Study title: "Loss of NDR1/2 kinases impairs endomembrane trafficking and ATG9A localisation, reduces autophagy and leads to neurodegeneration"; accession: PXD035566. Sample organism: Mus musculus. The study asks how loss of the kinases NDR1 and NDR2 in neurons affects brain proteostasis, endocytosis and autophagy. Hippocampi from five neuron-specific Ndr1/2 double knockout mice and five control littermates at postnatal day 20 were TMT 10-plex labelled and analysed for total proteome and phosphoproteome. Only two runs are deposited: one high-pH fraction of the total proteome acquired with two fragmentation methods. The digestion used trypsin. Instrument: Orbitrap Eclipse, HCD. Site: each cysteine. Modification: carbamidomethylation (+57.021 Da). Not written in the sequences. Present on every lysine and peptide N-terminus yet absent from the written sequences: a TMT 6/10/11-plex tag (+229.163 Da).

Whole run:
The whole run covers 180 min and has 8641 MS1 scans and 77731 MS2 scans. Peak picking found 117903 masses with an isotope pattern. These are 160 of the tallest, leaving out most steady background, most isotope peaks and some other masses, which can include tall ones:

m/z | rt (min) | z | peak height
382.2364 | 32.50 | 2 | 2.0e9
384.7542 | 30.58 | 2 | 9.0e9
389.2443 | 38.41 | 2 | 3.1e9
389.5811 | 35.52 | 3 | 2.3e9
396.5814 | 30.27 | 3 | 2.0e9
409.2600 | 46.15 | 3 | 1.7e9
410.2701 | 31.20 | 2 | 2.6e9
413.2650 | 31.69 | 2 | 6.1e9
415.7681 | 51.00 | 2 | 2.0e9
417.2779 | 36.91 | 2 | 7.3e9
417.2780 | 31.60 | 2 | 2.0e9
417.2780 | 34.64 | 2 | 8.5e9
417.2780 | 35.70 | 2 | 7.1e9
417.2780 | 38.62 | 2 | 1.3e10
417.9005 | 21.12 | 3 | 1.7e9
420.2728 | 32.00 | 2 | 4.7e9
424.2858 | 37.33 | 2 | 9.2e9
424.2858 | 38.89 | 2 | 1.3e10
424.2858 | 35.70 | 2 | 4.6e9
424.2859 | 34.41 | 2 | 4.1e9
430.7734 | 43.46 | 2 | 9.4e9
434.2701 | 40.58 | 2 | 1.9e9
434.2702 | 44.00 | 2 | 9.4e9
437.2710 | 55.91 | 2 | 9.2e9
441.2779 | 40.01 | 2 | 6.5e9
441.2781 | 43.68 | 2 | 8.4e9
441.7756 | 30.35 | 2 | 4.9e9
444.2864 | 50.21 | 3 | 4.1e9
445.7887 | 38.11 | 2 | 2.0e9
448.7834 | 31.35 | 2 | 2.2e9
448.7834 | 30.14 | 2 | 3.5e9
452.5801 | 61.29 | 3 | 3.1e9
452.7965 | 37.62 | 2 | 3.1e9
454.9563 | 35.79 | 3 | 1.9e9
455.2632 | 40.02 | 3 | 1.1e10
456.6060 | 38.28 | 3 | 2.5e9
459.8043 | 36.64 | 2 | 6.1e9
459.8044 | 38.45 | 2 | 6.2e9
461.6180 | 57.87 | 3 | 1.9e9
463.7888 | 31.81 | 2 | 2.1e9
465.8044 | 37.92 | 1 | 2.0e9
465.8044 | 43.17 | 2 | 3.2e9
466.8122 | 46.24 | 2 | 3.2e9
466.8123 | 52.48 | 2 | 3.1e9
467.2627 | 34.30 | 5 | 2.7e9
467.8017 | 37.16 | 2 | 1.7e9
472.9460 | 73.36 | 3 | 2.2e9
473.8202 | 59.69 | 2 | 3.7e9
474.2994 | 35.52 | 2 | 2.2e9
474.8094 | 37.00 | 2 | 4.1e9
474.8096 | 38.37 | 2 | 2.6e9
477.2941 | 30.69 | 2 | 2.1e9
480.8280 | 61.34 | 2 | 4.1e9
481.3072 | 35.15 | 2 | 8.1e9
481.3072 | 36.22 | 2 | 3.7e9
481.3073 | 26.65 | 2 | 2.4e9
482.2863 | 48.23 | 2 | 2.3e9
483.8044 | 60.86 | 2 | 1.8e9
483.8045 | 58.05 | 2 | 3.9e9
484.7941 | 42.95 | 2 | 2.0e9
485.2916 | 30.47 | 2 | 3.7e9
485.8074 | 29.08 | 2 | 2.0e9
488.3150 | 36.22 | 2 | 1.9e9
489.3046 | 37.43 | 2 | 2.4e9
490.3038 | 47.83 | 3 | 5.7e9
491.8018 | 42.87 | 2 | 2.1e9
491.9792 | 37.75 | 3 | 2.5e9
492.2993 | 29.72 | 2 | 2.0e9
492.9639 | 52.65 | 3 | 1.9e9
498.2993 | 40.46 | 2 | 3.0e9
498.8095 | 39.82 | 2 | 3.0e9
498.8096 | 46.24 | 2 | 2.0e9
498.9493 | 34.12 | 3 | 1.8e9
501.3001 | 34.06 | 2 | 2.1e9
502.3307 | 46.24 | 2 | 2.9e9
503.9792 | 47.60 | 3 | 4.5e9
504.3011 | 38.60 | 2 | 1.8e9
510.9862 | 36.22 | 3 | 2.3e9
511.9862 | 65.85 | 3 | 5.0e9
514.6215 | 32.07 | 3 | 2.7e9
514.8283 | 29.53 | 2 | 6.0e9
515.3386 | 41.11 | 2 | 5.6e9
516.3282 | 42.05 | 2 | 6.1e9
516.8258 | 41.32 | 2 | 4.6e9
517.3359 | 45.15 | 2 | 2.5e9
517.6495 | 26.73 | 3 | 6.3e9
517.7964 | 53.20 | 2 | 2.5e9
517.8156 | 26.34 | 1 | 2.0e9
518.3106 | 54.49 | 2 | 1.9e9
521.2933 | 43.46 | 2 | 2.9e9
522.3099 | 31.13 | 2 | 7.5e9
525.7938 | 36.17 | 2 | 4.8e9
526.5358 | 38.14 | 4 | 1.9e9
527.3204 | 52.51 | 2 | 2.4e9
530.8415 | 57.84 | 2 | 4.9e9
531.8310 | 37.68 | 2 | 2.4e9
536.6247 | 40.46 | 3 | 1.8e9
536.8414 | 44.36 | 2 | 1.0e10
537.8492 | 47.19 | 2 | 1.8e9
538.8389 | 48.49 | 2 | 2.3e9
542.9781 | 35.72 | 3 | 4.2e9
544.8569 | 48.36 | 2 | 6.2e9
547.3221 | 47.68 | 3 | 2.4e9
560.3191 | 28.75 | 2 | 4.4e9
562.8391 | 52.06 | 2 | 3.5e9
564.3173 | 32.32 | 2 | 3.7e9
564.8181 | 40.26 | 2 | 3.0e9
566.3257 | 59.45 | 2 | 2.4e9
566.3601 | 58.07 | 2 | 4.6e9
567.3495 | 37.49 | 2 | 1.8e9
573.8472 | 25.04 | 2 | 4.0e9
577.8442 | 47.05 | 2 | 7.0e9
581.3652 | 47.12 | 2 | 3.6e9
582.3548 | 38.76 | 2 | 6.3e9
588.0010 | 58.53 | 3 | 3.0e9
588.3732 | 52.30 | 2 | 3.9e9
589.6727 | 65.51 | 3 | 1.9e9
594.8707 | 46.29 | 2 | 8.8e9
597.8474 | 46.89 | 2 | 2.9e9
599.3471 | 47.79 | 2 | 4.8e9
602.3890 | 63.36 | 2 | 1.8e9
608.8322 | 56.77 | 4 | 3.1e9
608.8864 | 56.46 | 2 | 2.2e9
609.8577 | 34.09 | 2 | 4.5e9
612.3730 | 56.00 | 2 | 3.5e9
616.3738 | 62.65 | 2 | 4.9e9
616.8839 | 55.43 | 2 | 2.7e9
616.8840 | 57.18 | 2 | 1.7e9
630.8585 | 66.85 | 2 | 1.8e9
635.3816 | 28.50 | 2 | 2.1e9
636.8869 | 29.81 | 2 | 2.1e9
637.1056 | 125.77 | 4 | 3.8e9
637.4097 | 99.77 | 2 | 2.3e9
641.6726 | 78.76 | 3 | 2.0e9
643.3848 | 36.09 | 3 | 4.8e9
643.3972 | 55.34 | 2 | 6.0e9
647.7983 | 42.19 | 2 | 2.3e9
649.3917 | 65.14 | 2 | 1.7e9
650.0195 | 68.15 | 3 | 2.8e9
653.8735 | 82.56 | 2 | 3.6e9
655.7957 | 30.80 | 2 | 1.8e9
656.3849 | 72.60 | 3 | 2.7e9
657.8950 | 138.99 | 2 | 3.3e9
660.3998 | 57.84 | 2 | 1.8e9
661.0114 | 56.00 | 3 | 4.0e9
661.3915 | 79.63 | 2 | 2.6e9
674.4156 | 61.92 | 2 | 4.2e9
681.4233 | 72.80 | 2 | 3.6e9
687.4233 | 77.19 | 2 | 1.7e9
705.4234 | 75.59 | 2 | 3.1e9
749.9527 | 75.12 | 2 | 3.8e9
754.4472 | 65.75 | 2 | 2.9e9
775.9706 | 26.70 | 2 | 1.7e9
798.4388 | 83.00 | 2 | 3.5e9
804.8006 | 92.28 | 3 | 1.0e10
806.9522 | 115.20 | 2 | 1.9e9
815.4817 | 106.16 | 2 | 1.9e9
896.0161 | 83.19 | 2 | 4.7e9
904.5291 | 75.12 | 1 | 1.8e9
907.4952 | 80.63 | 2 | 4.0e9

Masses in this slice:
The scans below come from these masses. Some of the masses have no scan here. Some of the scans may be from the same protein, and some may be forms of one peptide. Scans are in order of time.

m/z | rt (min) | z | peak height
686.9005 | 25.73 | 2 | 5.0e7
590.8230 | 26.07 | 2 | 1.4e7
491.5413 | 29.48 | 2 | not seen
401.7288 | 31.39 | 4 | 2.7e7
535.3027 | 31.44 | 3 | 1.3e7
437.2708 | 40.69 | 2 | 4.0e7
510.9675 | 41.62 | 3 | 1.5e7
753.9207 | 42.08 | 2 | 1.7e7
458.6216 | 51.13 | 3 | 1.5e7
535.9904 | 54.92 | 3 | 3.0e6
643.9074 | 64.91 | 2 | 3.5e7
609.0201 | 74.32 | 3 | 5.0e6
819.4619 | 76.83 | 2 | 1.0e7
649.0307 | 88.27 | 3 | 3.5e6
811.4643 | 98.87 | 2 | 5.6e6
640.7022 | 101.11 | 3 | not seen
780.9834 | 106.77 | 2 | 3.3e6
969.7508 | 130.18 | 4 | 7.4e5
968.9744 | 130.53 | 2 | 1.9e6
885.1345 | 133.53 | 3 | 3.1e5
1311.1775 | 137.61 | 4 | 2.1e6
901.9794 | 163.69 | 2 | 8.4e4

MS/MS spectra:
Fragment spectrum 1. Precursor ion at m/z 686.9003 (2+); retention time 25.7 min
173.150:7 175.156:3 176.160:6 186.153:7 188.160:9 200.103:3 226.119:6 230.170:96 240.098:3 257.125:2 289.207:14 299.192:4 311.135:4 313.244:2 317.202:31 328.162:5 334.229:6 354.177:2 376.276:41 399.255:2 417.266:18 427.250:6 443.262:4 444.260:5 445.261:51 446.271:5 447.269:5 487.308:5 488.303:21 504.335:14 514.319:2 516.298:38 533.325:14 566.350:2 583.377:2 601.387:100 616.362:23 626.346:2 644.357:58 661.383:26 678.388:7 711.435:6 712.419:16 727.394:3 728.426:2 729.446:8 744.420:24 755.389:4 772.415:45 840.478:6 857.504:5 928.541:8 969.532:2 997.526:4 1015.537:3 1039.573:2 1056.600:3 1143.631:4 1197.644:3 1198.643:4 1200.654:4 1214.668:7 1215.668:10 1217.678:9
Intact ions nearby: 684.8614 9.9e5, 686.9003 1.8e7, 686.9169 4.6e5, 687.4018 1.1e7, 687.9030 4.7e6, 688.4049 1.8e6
Peptide matches:
1) SQAQQPQK, 0.99
Protein: Protein LSM12 (Lsm12, Q9D0R8)
Interpreted peaks:
173.150 7 ?
175.156 3 ?
176.160 6 ?
186.153 7 ?
188.160 9 ?
200.103 3 internal QA
226.119 6 internal QP
230.170 96 tag ion
240.098 3 ?
257.125 2 internal QQ
289.207 14 a1
299.192 4 ?
311.135 4 ?
313.244 2 ?
317.202 31 b1
328.162 5 internal QAQ
334.229 6 ?
354.177 2 internal QQP
376.276 41 y1
399.255 2 ?
417.266 18 a2
427.250 6 b2-H2O
443.262 4 ?
444.260 5 ?
445.261 51 b2
446.271 5 ?
447.269 5 ?
487.308 5 y2-NH3
488.303 21 a3
504.335 14 y2
514.319 2 ?
516.298 38 b3
533.325 14 ?
566.350 2 ?
583.377 2 y3-H2O
601.387 100 y3
616.362 23 a4
626.346 2 b4-H2O
644.357 58 b4
661.383 26 ?
678.388 7 p-NH3 2+
711.435 6 y4-H2O
712.419 16 y4-NH3
727.394 3 ?
728.426 2 ?
729.446 8 y4
744.420 24 a5
755.389 4 b5-NH3
772.415 45 b5
840.478 6 y5-NH3
857.504 5 y5
928.541 8 y6
969.532 2 a7
997.526 4 b7
1015.537 3 ?
1039.573 2 y7-NH3
1056.600 3 y7
1143.631 4 ?
1197.644 3 ?
1198.643 4 ?
1200.654 4 ?
1214.668 7 ?
1215.668 10 ?
1217.678 9 ?

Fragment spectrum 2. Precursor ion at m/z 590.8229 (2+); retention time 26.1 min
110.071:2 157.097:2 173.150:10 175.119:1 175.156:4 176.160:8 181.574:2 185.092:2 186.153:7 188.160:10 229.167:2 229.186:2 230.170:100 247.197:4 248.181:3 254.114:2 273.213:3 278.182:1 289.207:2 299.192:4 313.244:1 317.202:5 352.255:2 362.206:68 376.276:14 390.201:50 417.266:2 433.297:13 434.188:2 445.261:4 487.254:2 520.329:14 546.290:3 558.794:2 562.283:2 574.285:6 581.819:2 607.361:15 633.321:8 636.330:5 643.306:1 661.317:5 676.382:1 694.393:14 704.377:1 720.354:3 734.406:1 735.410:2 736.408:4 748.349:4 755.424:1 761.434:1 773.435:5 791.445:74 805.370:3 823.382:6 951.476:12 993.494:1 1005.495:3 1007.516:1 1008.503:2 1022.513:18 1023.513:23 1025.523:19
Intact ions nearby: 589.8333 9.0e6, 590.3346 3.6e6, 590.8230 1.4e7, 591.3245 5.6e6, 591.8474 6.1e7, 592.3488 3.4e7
Peptide matches:
1) CPSSSGK, 0.99
Protein: Protein LSM12 (Lsm12, Q9D0R8)
Interpreted peaks:
110.071 2 ?
157.097 2 internal PS-CO
173.150 10 ?
175.119 1 ?
175.156 4 ?
176.160 8 ?
181.574 2 ?
185.092 2 internal PS
186.153 7 ?
188.160 10 ?
229.167 2 ?
229.186 2 ?
230.170 100 tag ion
247.197 4 ?
248.181 3 ?
254.114 2 ?
273.213 3 ?
278.182 1 ?
289.207 2 ?
299.192 4 ?
313.244 1 ?
317.202 5 ?
352.255 2 ?
362.206 68 a1
376.276 14 y1
390.201 50 b1
417.266 2 ?
433.297 13 y2
434.188 2 ?
445.261 4 ?
487.254 2 b2
520.329 14 y3
546.290 3 a3
558.794 2 ?
562.283 2 ?
574.285 6 b3
581.819 2 p-H2O 2+
607.361 15 y4
633.321 8 a4
636.330 5 ?
643.306 1 b4-H2O
661.317 5 b4
676.382 1 y5-H2O
694.393 14 y5
704.377 1 ?
720.354 3 a5
734.406 1 ?
735.410 2 ?
736.408 4 ?
748.349 4 b5
755.424 1 ?
761.434 1 ?
773.435 5 y6-H2O
791.445 74 y6
805.370 3 b6
823.382 6 ?
951.476 12 ?
993.494 1 ?
1005.495 3 ?
1007.516 1 ?
1008.503 2 ?
1022.513 18 ?
1023.513 23 ?
1025.523 19 ?

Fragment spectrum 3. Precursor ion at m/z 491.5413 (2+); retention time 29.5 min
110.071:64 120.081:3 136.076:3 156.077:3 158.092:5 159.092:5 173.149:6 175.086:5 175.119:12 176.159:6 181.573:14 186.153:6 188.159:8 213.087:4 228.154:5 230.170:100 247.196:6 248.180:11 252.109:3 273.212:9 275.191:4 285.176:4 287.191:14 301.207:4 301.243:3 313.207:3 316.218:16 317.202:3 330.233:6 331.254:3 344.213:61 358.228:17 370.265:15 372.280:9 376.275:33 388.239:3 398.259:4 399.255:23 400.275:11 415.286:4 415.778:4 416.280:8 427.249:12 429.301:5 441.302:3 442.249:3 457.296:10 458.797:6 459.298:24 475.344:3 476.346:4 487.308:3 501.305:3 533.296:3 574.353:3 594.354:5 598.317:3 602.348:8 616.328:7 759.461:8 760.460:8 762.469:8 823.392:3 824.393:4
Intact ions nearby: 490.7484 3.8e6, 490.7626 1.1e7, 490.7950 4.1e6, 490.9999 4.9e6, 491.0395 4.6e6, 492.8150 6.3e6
Peptide matches: no reliable match

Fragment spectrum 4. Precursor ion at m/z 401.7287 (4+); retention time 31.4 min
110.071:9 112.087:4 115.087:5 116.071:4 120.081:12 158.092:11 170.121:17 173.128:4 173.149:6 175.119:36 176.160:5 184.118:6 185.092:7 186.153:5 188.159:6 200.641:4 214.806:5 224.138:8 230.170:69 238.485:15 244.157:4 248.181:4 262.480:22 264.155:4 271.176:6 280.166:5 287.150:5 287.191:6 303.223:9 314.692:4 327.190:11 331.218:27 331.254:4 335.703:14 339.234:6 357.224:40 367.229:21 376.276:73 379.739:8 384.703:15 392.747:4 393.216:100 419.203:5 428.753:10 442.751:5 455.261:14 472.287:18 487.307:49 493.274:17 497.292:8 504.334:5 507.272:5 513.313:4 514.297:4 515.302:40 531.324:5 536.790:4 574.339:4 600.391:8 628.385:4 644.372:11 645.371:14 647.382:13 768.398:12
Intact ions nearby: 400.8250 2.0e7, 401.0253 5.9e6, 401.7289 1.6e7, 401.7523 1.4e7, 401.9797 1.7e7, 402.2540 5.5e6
Peptide matches:
1) HFRDVESQK, 0.99
Protein: Protein LSM12 (Lsm12, Q9D0R8)
Interpreted peaks:
110.071 9 immonium H
112.087 4 immonium R-NH3
115.087 5 ?
116.071 4 ?
120.081 12 immonium F
158.092 11 ?
170.121 17 ?
173.128 4 ?
173.149 6 ?
175.119 36 ?
176.160 5 ?
184.118 6 b1 2+
185.092 7 ?
186.153 5 ?
188.159 6 ?
200.641 4 ?
214.806 5 ?
224.138 8 b3 3+
230.170 69 tag ion
238.485 15 ?
244.157 4 y2-NH3 2+
248.181 4 ?
262.480 22 b4 3+
264.155 4 ?
271.176 6 ?
280.166 5 ?
287.150 5 ?
287.191 6 ?
303.223 9 ?
314.692 4 ?
327.190 11 b3-NH3 2+
331.218 27 ?
331.254 4 ?
335.703 14 b3 2+
339.234 6 a1
357.224 40 ?
367.229 21 b1
376.276 73 y1
379.739 8 ?
384.703 15 b4-NH3 2+
392.747 4 ?
393.216 100 b4 2+
419.203 5 internal FRD
428.753 10 ?
442.751 5 b5 2+
455.261 14 ?
472.287 18 ?
487.307 49 y2-NH3
493.274 17 ?
497.292 8 ?
504.334 5 y2
507.272 5 b6 2+
513.313 4 ?
514.297 4 b2
515.302 40 ?
531.324 5 ?
536.790 4 ?
574.339 4 y3-NH3
600.391 8 ?
628.385 4 ?
644.372 11 ?
645.371 14 ?
647.382 13 ?
768.398 12 b4-NH3

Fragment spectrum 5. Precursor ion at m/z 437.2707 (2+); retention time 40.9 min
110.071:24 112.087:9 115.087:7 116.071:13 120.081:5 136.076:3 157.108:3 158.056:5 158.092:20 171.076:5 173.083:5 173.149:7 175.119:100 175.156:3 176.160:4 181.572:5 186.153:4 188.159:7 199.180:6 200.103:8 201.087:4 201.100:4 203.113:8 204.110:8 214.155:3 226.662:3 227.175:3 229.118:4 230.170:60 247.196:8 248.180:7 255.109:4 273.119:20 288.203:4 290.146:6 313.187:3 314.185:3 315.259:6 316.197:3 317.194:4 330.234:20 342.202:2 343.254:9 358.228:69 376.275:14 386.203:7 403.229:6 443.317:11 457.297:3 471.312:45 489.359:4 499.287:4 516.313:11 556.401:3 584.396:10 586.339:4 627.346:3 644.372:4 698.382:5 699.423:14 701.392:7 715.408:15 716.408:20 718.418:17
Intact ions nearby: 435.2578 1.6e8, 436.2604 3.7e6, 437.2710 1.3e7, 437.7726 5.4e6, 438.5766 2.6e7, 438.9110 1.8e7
Peptide matches: unidentified

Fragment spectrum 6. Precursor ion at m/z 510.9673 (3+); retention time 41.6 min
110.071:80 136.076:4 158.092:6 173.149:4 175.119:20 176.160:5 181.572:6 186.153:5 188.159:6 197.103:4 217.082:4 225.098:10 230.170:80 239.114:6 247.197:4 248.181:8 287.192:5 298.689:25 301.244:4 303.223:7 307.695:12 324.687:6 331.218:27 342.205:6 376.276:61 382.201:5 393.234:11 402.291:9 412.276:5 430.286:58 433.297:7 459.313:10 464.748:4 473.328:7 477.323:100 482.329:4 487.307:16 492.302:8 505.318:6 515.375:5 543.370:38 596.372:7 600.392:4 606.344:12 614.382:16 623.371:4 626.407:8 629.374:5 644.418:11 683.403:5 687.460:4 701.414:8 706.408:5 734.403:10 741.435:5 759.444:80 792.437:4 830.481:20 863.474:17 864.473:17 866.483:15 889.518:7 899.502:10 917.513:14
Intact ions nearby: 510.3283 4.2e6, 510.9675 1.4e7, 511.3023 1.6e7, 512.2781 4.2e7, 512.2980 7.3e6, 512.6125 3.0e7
Peptide matches:
1) TVLTDASHTK, 0.99
Protein: Adhesion G protein-coupled receptor B3 (Adgrb3, Q80ZF8)
Interpreted peaks:
110.071 80 immonium H
136.076 4 ?
158.092 6 ?
173.149 4 ?
175.119 20 ?
176.160 5 ?
181.572 6 ?
186.153 5 ?
188.159 6 ?
197.103 4 internal SH-CO
217.082 4 internal TD
225.098 10 internal SH
230.170 80 tag ion
239.114 6 internal HT
247.197 4 ?
248.181 8 ?
287.192 5 ?
298.689 25 y3-H2O 2+
301.244 4 ?
303.223 7 a1
307.695 12 y3 2+
324.687 6 ?
331.218 27 b1
342.205 6 y4-H2O 2+
376.276 61 y1
382.201 5 ?
393.234 11 ?
402.291 9 a2
412.276 5 b2-H2O
430.286 58 b2
433.297 7 ?
459.313 10 y2-H2O
464.748 4 ?
473.328 7 ?
477.323 100 y2
482.329 4 ?
487.307 16 ?
492.302 8 ?
505.318 6 ?
515.375 5 a3
543.370 38 b3
596.372 7 y3-H2O
600.392 4 ?
606.344 12 ?
614.382 16 y3
623.371 4 ?
626.407 8 b4-H2O
629.374 5 ?
644.418 11 b4
683.403 5 y4-H2O
687.460 4 ?
701.414 8 y4
706.408 5 ?
734.403 10 ?
741.435 5 b5-H2O
759.444 80 b5
792.437 4 ?
830.481 20 b6
863.474 17 ?
864.473 17 ?
866.483 15 ?
889.518 7 a7
899.502 10 b7-H2O
917.513 14 b7

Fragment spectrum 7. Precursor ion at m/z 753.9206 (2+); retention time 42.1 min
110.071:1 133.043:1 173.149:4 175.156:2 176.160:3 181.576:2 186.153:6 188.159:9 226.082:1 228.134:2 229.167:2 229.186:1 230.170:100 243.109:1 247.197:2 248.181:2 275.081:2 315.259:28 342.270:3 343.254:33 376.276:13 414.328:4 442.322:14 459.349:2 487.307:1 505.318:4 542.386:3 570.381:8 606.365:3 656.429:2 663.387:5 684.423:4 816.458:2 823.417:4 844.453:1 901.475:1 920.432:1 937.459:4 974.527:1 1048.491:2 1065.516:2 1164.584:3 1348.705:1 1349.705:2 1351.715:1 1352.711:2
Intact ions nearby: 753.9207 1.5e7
Peptide matches:
1) IVQNCGTEK, 0.99
Protein: Metal transporter CNNM2 (Cnnm2, Q3TWN3) (or a close relative)
Interpreted peaks:
110.071 1 ?
133.043 1 immonium C(cam)
173.149 4 ?
175.156 2 ?
176.160 3 ?
181.576 2 ?
186.153 6 ?
188.159 9 ?
226.082 1 ?
228.134 2 internal VQ
229.167 2 ?
229.186 1 ?
230.170 100 tag ion
243.109 1 internal QN
247.197 2 ?
248.181 2 ?
275.081 2 internal NC
315.259 28 a1
342.270 3 ?
343.254 33 b1
376.276 13 y1
414.328 4 a2
442.322 14 b2
459.349 2 ?
487.307 1 y2-H2O
505.318 4 y2
542.386 3 a3
570.381 8 b3
606.365 3 y3
656.429 2 a4
663.387 5 y4
684.423 4 b4
816.458 2 a5
823.417 4 y5
844.453 1 b5
901.475 1 b6
920.432 1 y6-NH3
937.459 4 y6
974.527 1 ?
1048.491 2 y7-NH3
1065.516 2 y7
1164.584 3 y8
1348.705 1 ?
1349.705 2 ?
1351.715 1 ?
1352.711 2 ?

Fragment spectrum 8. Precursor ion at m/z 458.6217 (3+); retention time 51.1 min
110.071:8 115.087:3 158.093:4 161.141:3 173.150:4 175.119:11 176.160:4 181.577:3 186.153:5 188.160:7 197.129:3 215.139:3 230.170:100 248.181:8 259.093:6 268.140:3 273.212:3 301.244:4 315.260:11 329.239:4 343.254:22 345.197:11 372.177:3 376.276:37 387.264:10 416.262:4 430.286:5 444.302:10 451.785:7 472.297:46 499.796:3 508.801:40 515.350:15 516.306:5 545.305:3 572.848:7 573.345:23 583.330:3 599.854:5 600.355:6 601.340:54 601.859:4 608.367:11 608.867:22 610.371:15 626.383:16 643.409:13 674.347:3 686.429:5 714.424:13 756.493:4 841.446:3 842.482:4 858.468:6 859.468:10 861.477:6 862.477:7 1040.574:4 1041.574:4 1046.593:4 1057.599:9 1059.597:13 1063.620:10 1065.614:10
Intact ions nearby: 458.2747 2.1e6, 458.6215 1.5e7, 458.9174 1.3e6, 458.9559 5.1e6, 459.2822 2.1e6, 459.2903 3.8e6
Peptide matches:
1) LEELQRK, 0.99
Protein: Vacuolar protein sorting-associated protein 18 homolog (Vps18, Q8R307)
Interpreted peaks:
110.071 8 ?
115.087 3 ?
158.093 4 ?
161.141 3 ?
173.150 4 ?
175.119 11 ?
176.160 4 ?
181.577 3 ?
186.153 5 ?
188.160 7 ?
197.129 3 ?
215.139 3 ?
230.170 100 tag ion
248.181 8 ?
259.093 6 ?
268.140 3 ?
273.212 3 ?
301.244 4 ?
315.260 11 a1
329.239 4 ?
343.254 22 b1
345.197 11 ?
372.177 3 internal EEL
376.276 37 y1
387.264 10 y4 2+
416.262 4 ?
430.286 5 ?
444.302 10 a2
451.785 7 y5 2+
472.297 46 b2
499.796 3 b6 2+
508.801 40 ?
515.350 15 y2-NH3
516.306 5 y6 2+
545.305 3 ?
572.848 7 ?
573.345 23 a3
583.330 3 b3-H2O
599.854 5 ?
600.355 6 ?
601.340 54 b3
601.859 4 ?
608.367 11 ?
608.867 22 ?
610.371 15 ?
626.383 16 ?
643.409 13 y3-NH3
674.347 3 ?
686.429 5 a4
714.424 13 b4
756.493 4 y4-NH3
841.446 3 ?
842.482 4 b5
858.468 6 ?
859.468 10 ?
861.477 6 ?
862.477 7 ?
1040.574 4 ?
1041.574 4 ?
1046.593 4 ?
1057.599 9 ?
1059.597 13 ?
1063.620 10 ?
1065.614 10 ?

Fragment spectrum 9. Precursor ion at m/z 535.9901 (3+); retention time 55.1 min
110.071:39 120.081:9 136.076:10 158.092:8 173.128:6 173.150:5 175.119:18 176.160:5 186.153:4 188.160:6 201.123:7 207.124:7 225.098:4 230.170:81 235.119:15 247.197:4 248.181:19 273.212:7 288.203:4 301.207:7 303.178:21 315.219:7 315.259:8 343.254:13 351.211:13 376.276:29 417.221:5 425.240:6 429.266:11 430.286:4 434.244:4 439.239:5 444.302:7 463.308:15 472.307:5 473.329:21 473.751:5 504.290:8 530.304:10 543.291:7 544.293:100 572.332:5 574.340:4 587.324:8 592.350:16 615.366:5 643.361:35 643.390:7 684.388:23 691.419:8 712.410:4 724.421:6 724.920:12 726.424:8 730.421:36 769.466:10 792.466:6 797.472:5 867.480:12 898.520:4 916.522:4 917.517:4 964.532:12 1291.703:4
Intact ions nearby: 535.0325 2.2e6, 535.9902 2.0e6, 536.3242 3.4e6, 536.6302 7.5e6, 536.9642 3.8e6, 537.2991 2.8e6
Peptide matches:
1) LSRDITVESK, 0.99
Protein: Translin-associated protein X (Tsnax, Q9QZE7)
Interpreted peaks:
110.071 39 ?
120.081 9 ?
136.076 10 ?
158.092 8 ?
173.128 6 ?
173.150 5 ?
175.119 18 ?
176.160 5 ?
186.153 4 ?
188.160 6 ?
201.123 7 ?
207.124 7 ?
225.098 4 ?
230.170 81 tag ion
235.119 15 ?
247.197 4 ?
248.181 19 ?
273.212 7 ?
288.203 4 ?
301.207 7 ?
303.178 21 ?
315.219 7 ?
315.259 8 a1
343.254 13 b1
351.211 13 b4 2+
376.276 29 y1
417.221 5 ?
425.240 6 ?
429.266 11 ?
430.286 4 b2
434.244 4 ?
439.239 5 ?
444.302 7 ?
463.308 15 y2
472.307 5 ?
473.329 21 ?
473.751 5 ?
504.290 8 ?
530.304 10 ?
543.291 7 ?
544.293 100 ?
572.332 5 b8 2+
574.340 4 y3-H2O
587.324 8 ?
592.350 16 y3
615.366 5 ?
643.361 35 ?
643.390 7 ?
684.388 23 b4-NH3
691.419 8 y4
712.410 4 ?
724.421 6 ?
724.920 12 ?
726.424 8 ?
730.421 36 ?
769.466 10 ?
792.466 6 y5
797.472 5 b5-NH3
867.480 12 ?
898.520 4 b6-NH3
916.522 4 ?
917.517 4 ?
964.532 12 ?
1291.703 4 ?
Likely interfering peptide: AQDVPHSLLQGGR, 3+, precursor 536.30. Ions: y1 175.119 | y4 417.221 | b2 429.266 | y5 530.304 | b3 544.293 | b4 643.361 | y6 643.390 | y7 730.421 | y8 867.480 | y9 964.532

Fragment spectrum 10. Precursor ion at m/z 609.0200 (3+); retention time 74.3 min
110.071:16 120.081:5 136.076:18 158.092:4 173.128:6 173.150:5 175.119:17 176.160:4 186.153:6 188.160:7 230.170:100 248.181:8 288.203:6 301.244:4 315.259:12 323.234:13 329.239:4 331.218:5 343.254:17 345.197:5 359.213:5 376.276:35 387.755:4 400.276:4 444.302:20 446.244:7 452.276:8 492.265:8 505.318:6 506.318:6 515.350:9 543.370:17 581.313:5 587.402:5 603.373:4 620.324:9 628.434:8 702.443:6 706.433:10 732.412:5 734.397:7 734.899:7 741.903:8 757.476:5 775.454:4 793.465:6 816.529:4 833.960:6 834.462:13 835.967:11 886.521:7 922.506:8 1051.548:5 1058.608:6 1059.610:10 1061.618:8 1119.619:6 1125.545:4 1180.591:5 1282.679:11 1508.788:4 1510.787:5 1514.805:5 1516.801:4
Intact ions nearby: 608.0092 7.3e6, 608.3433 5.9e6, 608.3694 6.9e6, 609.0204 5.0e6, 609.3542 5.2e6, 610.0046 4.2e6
Peptide matches:
1) LTVYSEEELRK, 0.99
Protein: Pericentriolar material 1 protein (Pcm1, Q9R0L6)
Interpreted peaks:
110.071 16 ?
120.081 5 ?
136.076 18 immonium Y
158.092 4 ?
173.128 6 ?
173.150 5 ?
175.119 17 ?
176.160 4 ?
186.153 6 ?
188.160 7 ?
230.170 100 tag ion
248.181 8 ?
288.203 6 ?
301.244 4 ?
315.259 12 a1
323.234 13 y3 2+
329.239 4 ?
331.218 5 ?
343.254 17 b1
345.197 5 ?
359.213 5 ?
376.276 35 y1
387.755 4 y4 2+
400.276 4 ?
444.302 20 b2
446.244 7 ?
452.276 8 y5 2+
492.265 8 ?
505.318 6 ?
506.318 6 ?
515.350 9 y2-NH3
543.370 17 b3
581.313 5 ?
587.402 5 ?
603.373 4 ?
620.324 9 ?
628.434 8 y3-NH3
702.443 6 ?
706.433 10 b4
732.412 5 ?
734.397 7 ?
734.899 7 ?
741.903 8 y10 2+
757.476 5 y4-NH3
775.454 4 b5-H2O
793.465 6 b5
816.529 4 ?
833.960 6 ?
834.462 13 ?
835.967 11 ?
886.521 7 y5-NH3
922.506 8 b6
1051.548 5 b7
1058.608 6 ?
1059.610 10 ?
1061.618 8 ?
1119.619 6 y7
1125.545 4 ?
1180.591 5 b8
1282.679 11 y8
1508.788 4 ?
1510.787 5 ?
1514.805 5 ?
1516.801 4 ?

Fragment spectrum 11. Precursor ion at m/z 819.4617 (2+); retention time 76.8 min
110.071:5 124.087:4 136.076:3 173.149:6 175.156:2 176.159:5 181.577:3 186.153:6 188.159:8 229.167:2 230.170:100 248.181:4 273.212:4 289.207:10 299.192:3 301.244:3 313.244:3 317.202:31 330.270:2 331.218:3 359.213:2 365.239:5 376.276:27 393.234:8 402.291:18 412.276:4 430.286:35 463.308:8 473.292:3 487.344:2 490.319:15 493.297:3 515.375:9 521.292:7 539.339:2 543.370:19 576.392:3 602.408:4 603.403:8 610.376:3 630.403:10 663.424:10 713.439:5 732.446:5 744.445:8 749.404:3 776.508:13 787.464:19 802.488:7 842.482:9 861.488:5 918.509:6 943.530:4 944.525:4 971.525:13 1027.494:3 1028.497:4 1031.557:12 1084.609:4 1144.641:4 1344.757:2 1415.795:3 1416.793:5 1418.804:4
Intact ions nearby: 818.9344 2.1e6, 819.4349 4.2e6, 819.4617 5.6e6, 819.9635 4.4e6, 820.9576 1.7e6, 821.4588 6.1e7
Peptide matches:
1) SLISM[Oxidation]EEINK, 0.99
Protein: Translin-associated protein X (Tsnax, Q9QZE7)
Interpreted peaks:
110.071 5 ?
124.087 4 ?
136.076 3 ?
173.149 6 ?
175.156 2 ?
176.159 5 ?
181.577 3 ?
186.153 6 ?
188.159 8 ?
229.167 2 ?
230.170 100 tag ion
248.181 4 ?
273.212 4 ?
289.207 10 a1
299.192 3 ?
301.244 3 ?
313.244 3 ?
317.202 31 b1
330.270 2 ?
331.218 3 ?
359.213 2 ?
365.239 5 ?
376.276 27 y1
393.234 8 ?
402.291 18 a2
412.276 4 b2-H2O
430.286 35 b2
463.308 8 ?
473.292 3 y2-NH3
487.344 2 ?
490.319 15 y2
493.297 3 ?
515.375 9 a3
521.292 7 ?
539.339 2 ?
543.370 19 b3
576.392 3 ?
602.408 4 a4
603.403 8 y3
610.376 3 ?
630.403 10 b4
663.424 10 ?
713.439 5 b5-CH4SO
732.446 5 y4
744.445 8 ?
749.404 3 ?
776.508 13 ?
787.464 19 p-CH4SO 2+
802.488 7 ?
842.482 9 b6-CH4SO
861.488 5 y5
918.509 6 ?
943.530 4 ?
944.525 4 y6-CH4SO
971.525 13 b7-CH4SO
1027.494 3 ?
1028.497 4 ?
1031.557 12 y7-CH4SO
1084.609 4 b8-CH4SO
1144.641 4 y8-CH4SO
1344.757 2 ?
1415.795 3 ?
1416.793 5 ?
1418.804 4 ?

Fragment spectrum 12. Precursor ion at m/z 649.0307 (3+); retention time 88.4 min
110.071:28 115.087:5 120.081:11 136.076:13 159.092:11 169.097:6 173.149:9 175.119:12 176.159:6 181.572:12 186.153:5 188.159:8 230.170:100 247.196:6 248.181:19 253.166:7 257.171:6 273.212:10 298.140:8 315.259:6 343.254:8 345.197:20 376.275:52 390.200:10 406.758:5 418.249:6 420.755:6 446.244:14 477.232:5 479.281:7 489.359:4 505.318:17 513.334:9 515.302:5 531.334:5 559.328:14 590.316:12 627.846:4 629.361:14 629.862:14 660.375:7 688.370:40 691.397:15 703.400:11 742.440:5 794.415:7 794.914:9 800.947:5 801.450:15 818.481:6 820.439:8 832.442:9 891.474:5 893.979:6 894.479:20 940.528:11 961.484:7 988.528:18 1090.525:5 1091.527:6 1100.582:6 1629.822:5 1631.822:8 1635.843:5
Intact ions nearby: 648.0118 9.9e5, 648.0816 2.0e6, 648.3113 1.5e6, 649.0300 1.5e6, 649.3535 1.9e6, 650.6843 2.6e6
Peptide matches:
1) DTLELRPAEWEK, 0.99
Protein: Adhesion G protein-coupled receptor B3 (Adgrb3, Q80ZF8)
Interpreted peaks:
110.071 28 ?
115.087 5 ?
120.081 11 ?
136.076 13 ?
159.092 11 immonium W
169.097 6 ?
173.149 9 ?
175.119 12 ?
176.159 6 ?
181.572 12 ?
186.153 5 ?
188.159 8 ?
230.170 100 tag ion
247.196 6 ?
248.181 19 ?
253.166 7 y2 2+
257.171 6 ?
273.212 10 ?
298.140 8 internal PAE
315.259 6 ?
343.254 8 ?
345.197 20 b1
376.275 52 y1
390.200 10 ?
406.758 5 ?
418.249 6 a2
420.755 6 ?
446.244 14 b2
477.232 5 ?
479.281 7 b6 2+
489.359 4 ?
505.318 17 y2
513.334 9 ?
515.302 5 ?
531.334 5 a3
559.328 14 b3
590.316 12 ?
627.846 4 b9 2+
629.361 14 y8 2+
629.862 14 y8 2+ isotope
660.375 7 a4
688.370 40 b4
691.397 15 y3
703.400 11 ?
742.440 5 ?
794.415 7 ?
794.914 9 ?
800.947 5 y11 2+
801.450 15 b5
818.481 6 ?
820.439 8 y4
832.442 9 ?
891.474 5 y5
893.979 6 ?
894.479 20 ?
940.528 11 b6-NH3
961.484 7 ?
988.528 18 y6
1090.525 5 ?
1091.527 6 ?
1100.582 6 ?
1629.822 5 ?
1631.822 8 ?
1635.843 5 ?

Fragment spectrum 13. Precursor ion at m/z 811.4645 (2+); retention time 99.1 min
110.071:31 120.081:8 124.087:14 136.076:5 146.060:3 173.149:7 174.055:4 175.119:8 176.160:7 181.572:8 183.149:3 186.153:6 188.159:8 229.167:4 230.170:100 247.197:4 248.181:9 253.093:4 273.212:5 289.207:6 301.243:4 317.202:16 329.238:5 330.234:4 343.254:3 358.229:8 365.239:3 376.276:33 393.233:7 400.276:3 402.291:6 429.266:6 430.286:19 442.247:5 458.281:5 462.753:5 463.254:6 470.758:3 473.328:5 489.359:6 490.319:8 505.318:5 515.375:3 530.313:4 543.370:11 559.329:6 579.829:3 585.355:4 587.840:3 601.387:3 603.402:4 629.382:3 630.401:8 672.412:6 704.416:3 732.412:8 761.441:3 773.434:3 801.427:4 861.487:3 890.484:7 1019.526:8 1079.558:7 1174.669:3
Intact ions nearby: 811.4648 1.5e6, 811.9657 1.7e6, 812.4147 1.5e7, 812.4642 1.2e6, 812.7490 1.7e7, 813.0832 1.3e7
Against scan 11, the neutral mass is about 15.99 Da lighter. Recurring here: that scan's b1, b2, b3, b4, y1, y2, y3 and y5.
Peptide matches:
1) SLISMEEINK, 0.99
Protein: Translin-associated protein X (Tsnax, Q9QZE7)
Interpreted peaks:
110.071 31 ?
120.081 8 ?
124.087 14 ?
136.076 5 ?
146.060 3 ?
173.149 7 ?
174.055 4 ?
175.119 8 ?
176.160 7 ?
181.572 8 ?
183.149 3 ?
186.153 6 ?
188.159 8 ?
229.167 4 ?
230.170 100 tag ion
247.197 4 ?
248.181 9 ?
253.093 4 ?
273.212 5 ?
289.207 6 a1
301.243 4 ?
317.202 16 b1
329.238 5 ?
330.234 4 ?
343.254 3 ?
358.229 8 ?
365.239 3 ?
376.276 33 y1
393.233 7 ?
400.276 3 ?
402.291 6 a2
429.266 6 ?
430.286 19 b2
442.247 5 ?
458.281 5 ?
462.753 5 ?
463.254 6 ?
470.758 3 ?
473.328 5 ?
489.359 6 ?
490.319 8 y2
505.318 5 ?
515.375 3 a3
530.313 4 ?
543.370 11 b3
559.329 6 ?
579.829 3 ?
585.355 4 ?
587.840 3 ?
601.387 3 ?
603.402 4 y3
629.382 3 ?
630.401 8 b4
672.412 6 ?
704.416 3 ?
732.412 8 ?
761.441 3 b5
773.434 3 ?
801.427 4 ?
861.487 3 y5
890.484 7 b6
1019.526 8 b7
1079.558 7 y7
1174.669 3 ?

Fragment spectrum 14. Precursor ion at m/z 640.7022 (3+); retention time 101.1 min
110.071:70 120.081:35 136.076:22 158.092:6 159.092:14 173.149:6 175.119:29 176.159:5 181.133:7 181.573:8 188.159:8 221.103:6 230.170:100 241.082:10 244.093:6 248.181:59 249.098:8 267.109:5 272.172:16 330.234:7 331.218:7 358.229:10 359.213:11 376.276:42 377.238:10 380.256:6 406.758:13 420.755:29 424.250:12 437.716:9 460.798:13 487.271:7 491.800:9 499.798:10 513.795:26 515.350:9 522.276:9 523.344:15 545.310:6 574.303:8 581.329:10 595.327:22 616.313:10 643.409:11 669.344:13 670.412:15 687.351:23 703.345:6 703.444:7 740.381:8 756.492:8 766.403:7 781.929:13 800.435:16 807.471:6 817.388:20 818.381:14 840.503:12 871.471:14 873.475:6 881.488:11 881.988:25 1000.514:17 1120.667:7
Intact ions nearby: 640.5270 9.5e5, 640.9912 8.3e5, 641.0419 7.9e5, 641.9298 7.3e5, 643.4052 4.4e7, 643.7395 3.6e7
Peptide matches:
1) QEEALAEFLQRK, 0.99
Protein: Vacuolar protein sorting-associated protein 18 homolog (Vps18, Q8R307)
Interpreted peaks:
110.071 70 ?
120.081 35 immonium F
136.076 22 ?
158.092 6 ?
159.092 14 ?
173.149 6 ?
175.119 29 ?
176.159 5 ?
181.133 7 ?
181.573 8 ?
188.159 8 ?
221.103 6 ?
230.170 100 tag ion
241.082 10 ?
244.093 6 ?
248.181 59 ?
249.098 8 ?
267.109 5 ?
272.172 16 ?
330.234 7 a1
331.218 7 ?
358.229 10 b1
359.213 11 ?
376.276 42 y1
377.238 10 ?
380.256 6 ?
406.758 13 ?
420.755 29 ?
424.250 12 ?
437.716 9 ?
460.798 13 y5 2+
487.271 7 b2
491.800 9 ?
499.798 10 ?
513.795 26 ?
515.350 9 y2-NH3
522.276 9 ?
523.344 15 ?
545.310 6 ?
574.303 8 ?
581.329 10 ?
595.327 22 ?
616.313 10 b3
643.409 11 y3-NH3
669.344 13 b4-H2O
670.412 15 ?
687.351 23 b4
703.345 6 ?
703.444 7 ?
740.381 8 ?
756.492 8 y4-NH3
766.403 7 ?
781.929 13 ?
800.435 16 b5
807.471 6 ?
817.388 20 ?
818.381 14 ?
840.503 12 ?
871.471 14 b6
873.475 6 ?
881.488 11 ?
881.988 25 ?
1000.514 17 b7
1120.667 7 y7

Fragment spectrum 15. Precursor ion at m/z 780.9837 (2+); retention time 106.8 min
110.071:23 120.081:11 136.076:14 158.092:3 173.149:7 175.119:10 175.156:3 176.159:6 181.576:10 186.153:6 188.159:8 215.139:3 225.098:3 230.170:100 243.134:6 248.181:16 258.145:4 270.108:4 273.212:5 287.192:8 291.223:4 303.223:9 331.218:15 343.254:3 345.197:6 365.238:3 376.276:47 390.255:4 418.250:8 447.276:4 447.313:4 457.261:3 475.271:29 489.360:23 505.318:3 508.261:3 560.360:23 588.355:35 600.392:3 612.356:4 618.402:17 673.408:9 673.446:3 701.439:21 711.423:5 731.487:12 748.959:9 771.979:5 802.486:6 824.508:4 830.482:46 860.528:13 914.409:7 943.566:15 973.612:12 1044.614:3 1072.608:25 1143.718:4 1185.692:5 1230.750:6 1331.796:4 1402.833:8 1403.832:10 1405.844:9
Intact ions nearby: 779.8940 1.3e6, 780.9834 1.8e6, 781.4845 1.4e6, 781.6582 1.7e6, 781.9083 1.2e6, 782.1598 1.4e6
Peptide matches:
1) TSGIIEIEIK, 0.99
Protein: Metal transporter CNNM2 (Cnnm2, Q3TWN3)
Interpreted peaks:
110.071 23 ?
120.081 11 ?
136.076 14 ?
158.092 3 ?
173.149 7 ?
175.119 10 ?
175.156 3 ?
176.159 6 ?
181.576 10 ?
186.153 6 ?
188.159 8 ?
215.139 3 internal IE-CO
225.098 3 ?
230.170 100 tag ion
243.134 6 internal IE
248.181 16 ?
258.145 4 internal SGI
270.108 4 ?
273.212 5 ?
287.192 8 ?
291.223 4 ?
303.223 9 a1
331.218 15 b1
343.254 3 ?
345.197 6 ?
365.238 3 ?
376.276 47 y1
390.255 4 a2
418.250 8 b2
447.276 4 a3
447.313 4 ?
457.261 3 b3-H2O
475.271 29 b3
489.360 23 y2
505.318 3 ?
508.261 3 ?
560.360 23 a4
588.355 35 b4
600.392 3 y3-H2O
612.356 4 ?
618.402 17 y3
673.408 9 ?
673.446 3 a5
701.439 21 b5
711.423 5 ?
731.487 12 y4
748.959 9 ?
771.979 5 p-H2O 2+
802.486 6 a6
824.508 4 ?
830.482 46 b6
860.528 13 y5
914.409 7 ?
943.566 15 b7
973.612 12 y6
1044.614 3 a8
1072.608 25 b8
1143.718 4 y8
1185.692 5 b9
1230.750 6 y9
1331.796 4 ?
1402.833 8 ?
1403.832 10 ?
1405.844 9 ?

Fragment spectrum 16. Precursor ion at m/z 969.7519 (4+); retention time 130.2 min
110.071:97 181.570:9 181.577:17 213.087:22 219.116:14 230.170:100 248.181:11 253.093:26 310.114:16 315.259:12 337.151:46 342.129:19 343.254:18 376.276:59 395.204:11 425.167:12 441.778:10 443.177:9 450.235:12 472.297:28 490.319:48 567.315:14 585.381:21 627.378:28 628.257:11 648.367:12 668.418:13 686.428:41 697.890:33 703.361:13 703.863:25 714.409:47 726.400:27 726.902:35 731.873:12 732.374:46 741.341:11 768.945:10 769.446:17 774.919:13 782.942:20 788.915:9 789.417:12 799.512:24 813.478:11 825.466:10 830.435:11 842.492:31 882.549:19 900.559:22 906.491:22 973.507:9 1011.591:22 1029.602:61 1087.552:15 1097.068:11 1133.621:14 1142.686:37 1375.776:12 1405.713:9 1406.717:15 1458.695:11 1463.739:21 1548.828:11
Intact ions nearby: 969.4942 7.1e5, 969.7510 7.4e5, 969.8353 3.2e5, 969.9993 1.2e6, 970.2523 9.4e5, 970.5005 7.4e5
Peptide matches:
1) IELTLTELHDGLPDETANLLNEQNCVSHNK, 0.99
Protein: Metal transporter CNNM2 (Cnnm2, Q3TWN3)
Interpreted peaks:
110.071 97 immonium H
181.570 9 ?
181.577 17 ?
213.087 22 internal PD
219.116 14 ?
230.170 100 tag ion
248.181 11 ?
253.093 26 internal HD
310.114 16 internal HDG
315.259 12 a1
337.151 46 ?
342.129 19 internal PDE
343.254 18 b1
376.276 59 y1
395.204 11 ?
425.167 12 ?
441.778 10 ?
443.177 9 internal PDET
450.235 12 ?
472.297 28 b2
490.319 48 y2
567.315 14 ?
585.381 21 b3
627.378 28 y3
628.257 11 internal PDETAN
648.367 12 ?
668.418 13 b4-H2O
686.428 41 b4
697.890 33 b10 2+
703.361 13 ?
703.863 25 ?
714.409 47 y4
726.400 27 b11 2+
726.902 35 b11 2+ isotope
731.873 12 ?
732.374 46 ?
741.341 11 ?
768.945 10 ?
769.446 17 ?
774.919 13 ?
782.942 20 b12 2+
788.915 9 ?
789.417 12 ?
799.512 24 b5
813.478 11 y5
825.466 10 ?
830.435 11 ?
842.492 31 ?
882.549 19 b6-H2O
900.559 22 b6
906.491 22 ?
973.507 9 y6
1011.591 22 b7-H2O
1029.602 61 b7
1087.552 15 y7
1097.068 11 ?
1133.621 14 ?
1142.686 37 b8
1375.776 12 ?
1405.713 9 ?
1406.717 15 ?
1458.695 11 y10
1463.739 21 ?
1548.828 11 ?

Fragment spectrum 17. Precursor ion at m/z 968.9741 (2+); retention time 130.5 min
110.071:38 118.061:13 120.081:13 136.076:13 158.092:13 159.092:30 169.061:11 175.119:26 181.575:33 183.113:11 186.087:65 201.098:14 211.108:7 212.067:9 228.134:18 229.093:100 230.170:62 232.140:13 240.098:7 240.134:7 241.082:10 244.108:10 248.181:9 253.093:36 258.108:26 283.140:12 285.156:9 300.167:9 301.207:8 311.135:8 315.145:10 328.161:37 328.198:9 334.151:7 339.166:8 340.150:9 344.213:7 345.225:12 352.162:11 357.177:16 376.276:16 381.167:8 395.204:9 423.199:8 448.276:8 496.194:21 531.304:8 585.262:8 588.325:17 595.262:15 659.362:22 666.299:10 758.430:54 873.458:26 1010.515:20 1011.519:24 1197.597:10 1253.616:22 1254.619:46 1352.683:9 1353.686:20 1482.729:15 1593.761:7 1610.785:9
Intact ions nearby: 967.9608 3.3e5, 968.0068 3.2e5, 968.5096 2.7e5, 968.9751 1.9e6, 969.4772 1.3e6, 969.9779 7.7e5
Peptide matches: unknown

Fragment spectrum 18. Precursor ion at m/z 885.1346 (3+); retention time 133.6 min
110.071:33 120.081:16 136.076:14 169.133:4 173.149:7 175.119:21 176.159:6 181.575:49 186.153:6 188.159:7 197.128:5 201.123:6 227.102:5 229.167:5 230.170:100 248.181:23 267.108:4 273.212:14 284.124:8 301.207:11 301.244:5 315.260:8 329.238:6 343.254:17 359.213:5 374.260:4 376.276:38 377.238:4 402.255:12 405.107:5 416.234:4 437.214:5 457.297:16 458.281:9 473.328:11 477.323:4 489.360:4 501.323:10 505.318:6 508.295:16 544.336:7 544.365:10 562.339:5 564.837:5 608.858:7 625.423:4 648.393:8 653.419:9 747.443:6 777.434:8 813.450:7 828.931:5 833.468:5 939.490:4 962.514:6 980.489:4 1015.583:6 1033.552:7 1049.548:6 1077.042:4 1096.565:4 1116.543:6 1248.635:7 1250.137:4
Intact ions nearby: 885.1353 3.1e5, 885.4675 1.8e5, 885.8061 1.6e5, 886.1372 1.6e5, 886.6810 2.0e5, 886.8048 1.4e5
Peptide matches:
1) ATVFENASICDEIARLEEK, 0.99
Protein: Transforming growth factor beta regulator 1 (Tbrg1, Q3UB74)
Interpreted peaks:
110.071 33 ?
120.081 16 immonium F
136.076 14 ?
169.133 4 ?
173.149 7 ?
175.119 21 ?
176.159 6 ?
181.575 49 ?
186.153 6 ?
188.159 7 ?
197.128 5 ?
201.123 6 ?
227.102 5 ?
229.167 5 ?
230.170 100 tag ion
248.181 23 ?
267.108 4 ?
273.212 14 a1
284.124 8 ?
301.207 11 b1
301.244 5 ?
315.260 8 ?
329.238 6 ?
343.254 17 ?
359.213 5 ?
374.260 4 a2
376.276 38 y1
377.238 4 ?
402.255 12 b2
405.107 5 internal CDE
416.234 4 ?
437.214 5 ?
457.297 16 ?
458.281 9 ?
473.328 11 a3
477.323 4 ?
489.360 4 ?
501.323 10 b3
505.318 6 y2
508.295 16 ?
544.336 7 y7 2+
544.365 10 ?
562.339 5 ?
564.837 5 ?
608.858 7 y8 2+
625.423 4 ?
648.393 8 b4
653.419 9 ?
747.443 6 y4
777.434 8 b5
813.450 7 ?
828.931 5 ?
833.468 5 ?
939.490 4 ?
962.514 6 b7
980.489 4 ?
1015.583 6 ?
1033.552 7 ?
1049.548 6 b8
1077.042 4 y16 2+
1096.565 4 ?
1116.543 6 ?
1248.635 7 ?
1250.137 4 ?

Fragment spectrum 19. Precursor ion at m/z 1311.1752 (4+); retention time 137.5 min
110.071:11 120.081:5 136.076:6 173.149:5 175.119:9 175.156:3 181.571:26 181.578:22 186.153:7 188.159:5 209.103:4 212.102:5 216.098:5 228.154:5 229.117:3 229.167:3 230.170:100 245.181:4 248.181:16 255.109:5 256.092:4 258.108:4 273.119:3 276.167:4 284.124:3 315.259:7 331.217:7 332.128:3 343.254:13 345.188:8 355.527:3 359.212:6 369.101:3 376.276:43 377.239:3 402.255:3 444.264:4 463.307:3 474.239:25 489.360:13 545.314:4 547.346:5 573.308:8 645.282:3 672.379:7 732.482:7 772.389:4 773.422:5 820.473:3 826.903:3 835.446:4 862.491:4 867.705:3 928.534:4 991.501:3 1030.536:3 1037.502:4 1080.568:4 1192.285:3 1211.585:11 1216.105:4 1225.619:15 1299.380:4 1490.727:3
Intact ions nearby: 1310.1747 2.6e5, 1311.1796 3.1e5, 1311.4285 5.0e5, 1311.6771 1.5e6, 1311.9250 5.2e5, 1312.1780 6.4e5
Peptide matches: no confident match

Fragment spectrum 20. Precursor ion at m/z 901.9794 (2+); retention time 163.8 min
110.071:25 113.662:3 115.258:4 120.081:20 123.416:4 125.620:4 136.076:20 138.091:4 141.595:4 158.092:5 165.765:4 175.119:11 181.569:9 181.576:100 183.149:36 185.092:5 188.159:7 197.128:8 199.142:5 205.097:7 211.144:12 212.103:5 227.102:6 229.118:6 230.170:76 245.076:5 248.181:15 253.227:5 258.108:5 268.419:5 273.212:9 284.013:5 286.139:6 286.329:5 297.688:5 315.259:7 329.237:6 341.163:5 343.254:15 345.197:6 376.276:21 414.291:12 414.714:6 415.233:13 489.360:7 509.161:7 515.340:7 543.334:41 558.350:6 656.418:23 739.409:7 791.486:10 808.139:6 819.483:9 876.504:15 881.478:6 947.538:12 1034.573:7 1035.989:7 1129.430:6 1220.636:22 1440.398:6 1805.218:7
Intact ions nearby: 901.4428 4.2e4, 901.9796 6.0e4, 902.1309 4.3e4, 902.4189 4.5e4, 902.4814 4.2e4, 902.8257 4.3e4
Peptide matches:
1) LAELYGASEGPAPLW, 0.99
Protein: Cadherin-20 (Cdh20, Q9Z0M3)
Interpreted peaks:
110.071 25 ?
113.662 3 ?
115.258 4 ?
120.081 20 ?
123.416 4 ?
125.620 4 ?
136.076 20 immonium Y
138.091 4 ?
141.595 4 ?
158.092 5 ?
165.765 4 ?
175.119 11 ?
181.569 9 ?
181.576 100 ?
183.149 36 ?
185.092 5 ?
188.159 7 ?
197.128 8 ?
199.142 5 ?
205.097 7 y1
211.144 12 ?
212.103 5 ?
227.102 6 ?
229.118 6 ?
230.170 76 tag ion
245.076 5 ?
248.181 15 ?
253.227 5 ?
258.108 5 ?
268.419 5 ?
273.212 9 ?
284.013 5 ?
286.139 6 ?
286.329 5 ?
297.688 5 ?
315.259 7 a1
329.237 6 ?
341.163 5 ?
343.254 15 b1
345.197 6 ?
376.276 21 ?
414.291 12 b2
414.714 6 ?
415.233 13 y3
489.360 7 ?
509.161 7 ?
515.340 7 a3
543.334 41 b3
558.350 6 ?
656.418 23 b4
739.409 7 ?
791.486 10 a5
808.139 6 ?
819.483 9 b5
876.504 15 b6
881.478 6 ?
947.538 12 b7
1034.573 7 b8
1035.989 7 ?
1129.430 6 ?
1220.636 22 b10
1440.398 6 ?
1805.218 7 ?

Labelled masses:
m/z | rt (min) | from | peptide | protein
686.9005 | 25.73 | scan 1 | SQAQQPQK | Lsm12
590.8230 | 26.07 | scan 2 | CPSSSGK | Lsm12
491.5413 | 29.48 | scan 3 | unassigned | -
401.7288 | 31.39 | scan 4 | HFRDVESQK | Lsm12
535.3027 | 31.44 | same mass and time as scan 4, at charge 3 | HFRDVESQK | Lsm12
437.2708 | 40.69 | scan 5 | unassigned | -
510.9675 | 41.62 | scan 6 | TVLTDASHTK | Adgrb3
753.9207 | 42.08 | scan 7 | IVQNCGTEK | Cnnm2 (or a close relative)
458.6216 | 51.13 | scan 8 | LEELQRK | Vps18
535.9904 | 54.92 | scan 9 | LSRDITVESK | Tsnax
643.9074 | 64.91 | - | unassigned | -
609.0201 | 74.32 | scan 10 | LTVYSEEELRK | Pcm1
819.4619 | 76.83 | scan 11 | SLISM[Oxidation]EEINK | Tsnax
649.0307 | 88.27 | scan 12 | DTLELRPAEWEK | Adgrb3
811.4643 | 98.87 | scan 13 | SLISMEEINK | Tsnax
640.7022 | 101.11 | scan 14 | QEEALAEFLQRK | Vps18
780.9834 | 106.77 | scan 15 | TSGIIEIEIK | Cnnm2
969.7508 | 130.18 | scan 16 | IELTLTELHDGLPDETANLLNEQNCVSHNK | Cnnm2
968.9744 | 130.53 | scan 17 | unassigned | -
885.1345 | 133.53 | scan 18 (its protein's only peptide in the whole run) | ATVFENASICDEIARLEEK | Tbrg1 (rests on one peptide)
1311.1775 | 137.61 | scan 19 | unassigned | -
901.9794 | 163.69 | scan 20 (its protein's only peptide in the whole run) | LAELYGASEGPAPLW | Cdh20 (rests on one peptide)

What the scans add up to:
- Scans 1, 2 and 4: 3 peptides of Protein LSM12 (Lsm12, Q9D0R8). These scans cover residues 43-49, 169-177 and 182-189 of its 195 residues.
- Scans 6 and 12: 2 peptides of Adhesion G protein-coupled receptor B3 (Adgrb3, Q80ZF8). These scans cover residues 841-850 and 1494-1505 of its 1522 residues.
- Scans 7, 15 and 16: 3 peptides of Metal transporter CNNM2 (Cnnm2, Q3TWN3). These scans cover residues 169-178, 289-297 and 835-864 of its 875 residues. 1 of the peptides could also come from a close relative.
- Scans 8 and 14: 2 peptides of Vacuolar protein sorting-associated protein 18 homolog (Vps18, Q8R307). These scans cover residues 465-476 and 895-901 of its 973 residues.
- Scans 9, 11 and 13: 2 peptides of Translin-associated protein X (Tsnax, Q9QZE7). These scans cover residues 59-68 and 141-150 of its 290 residues.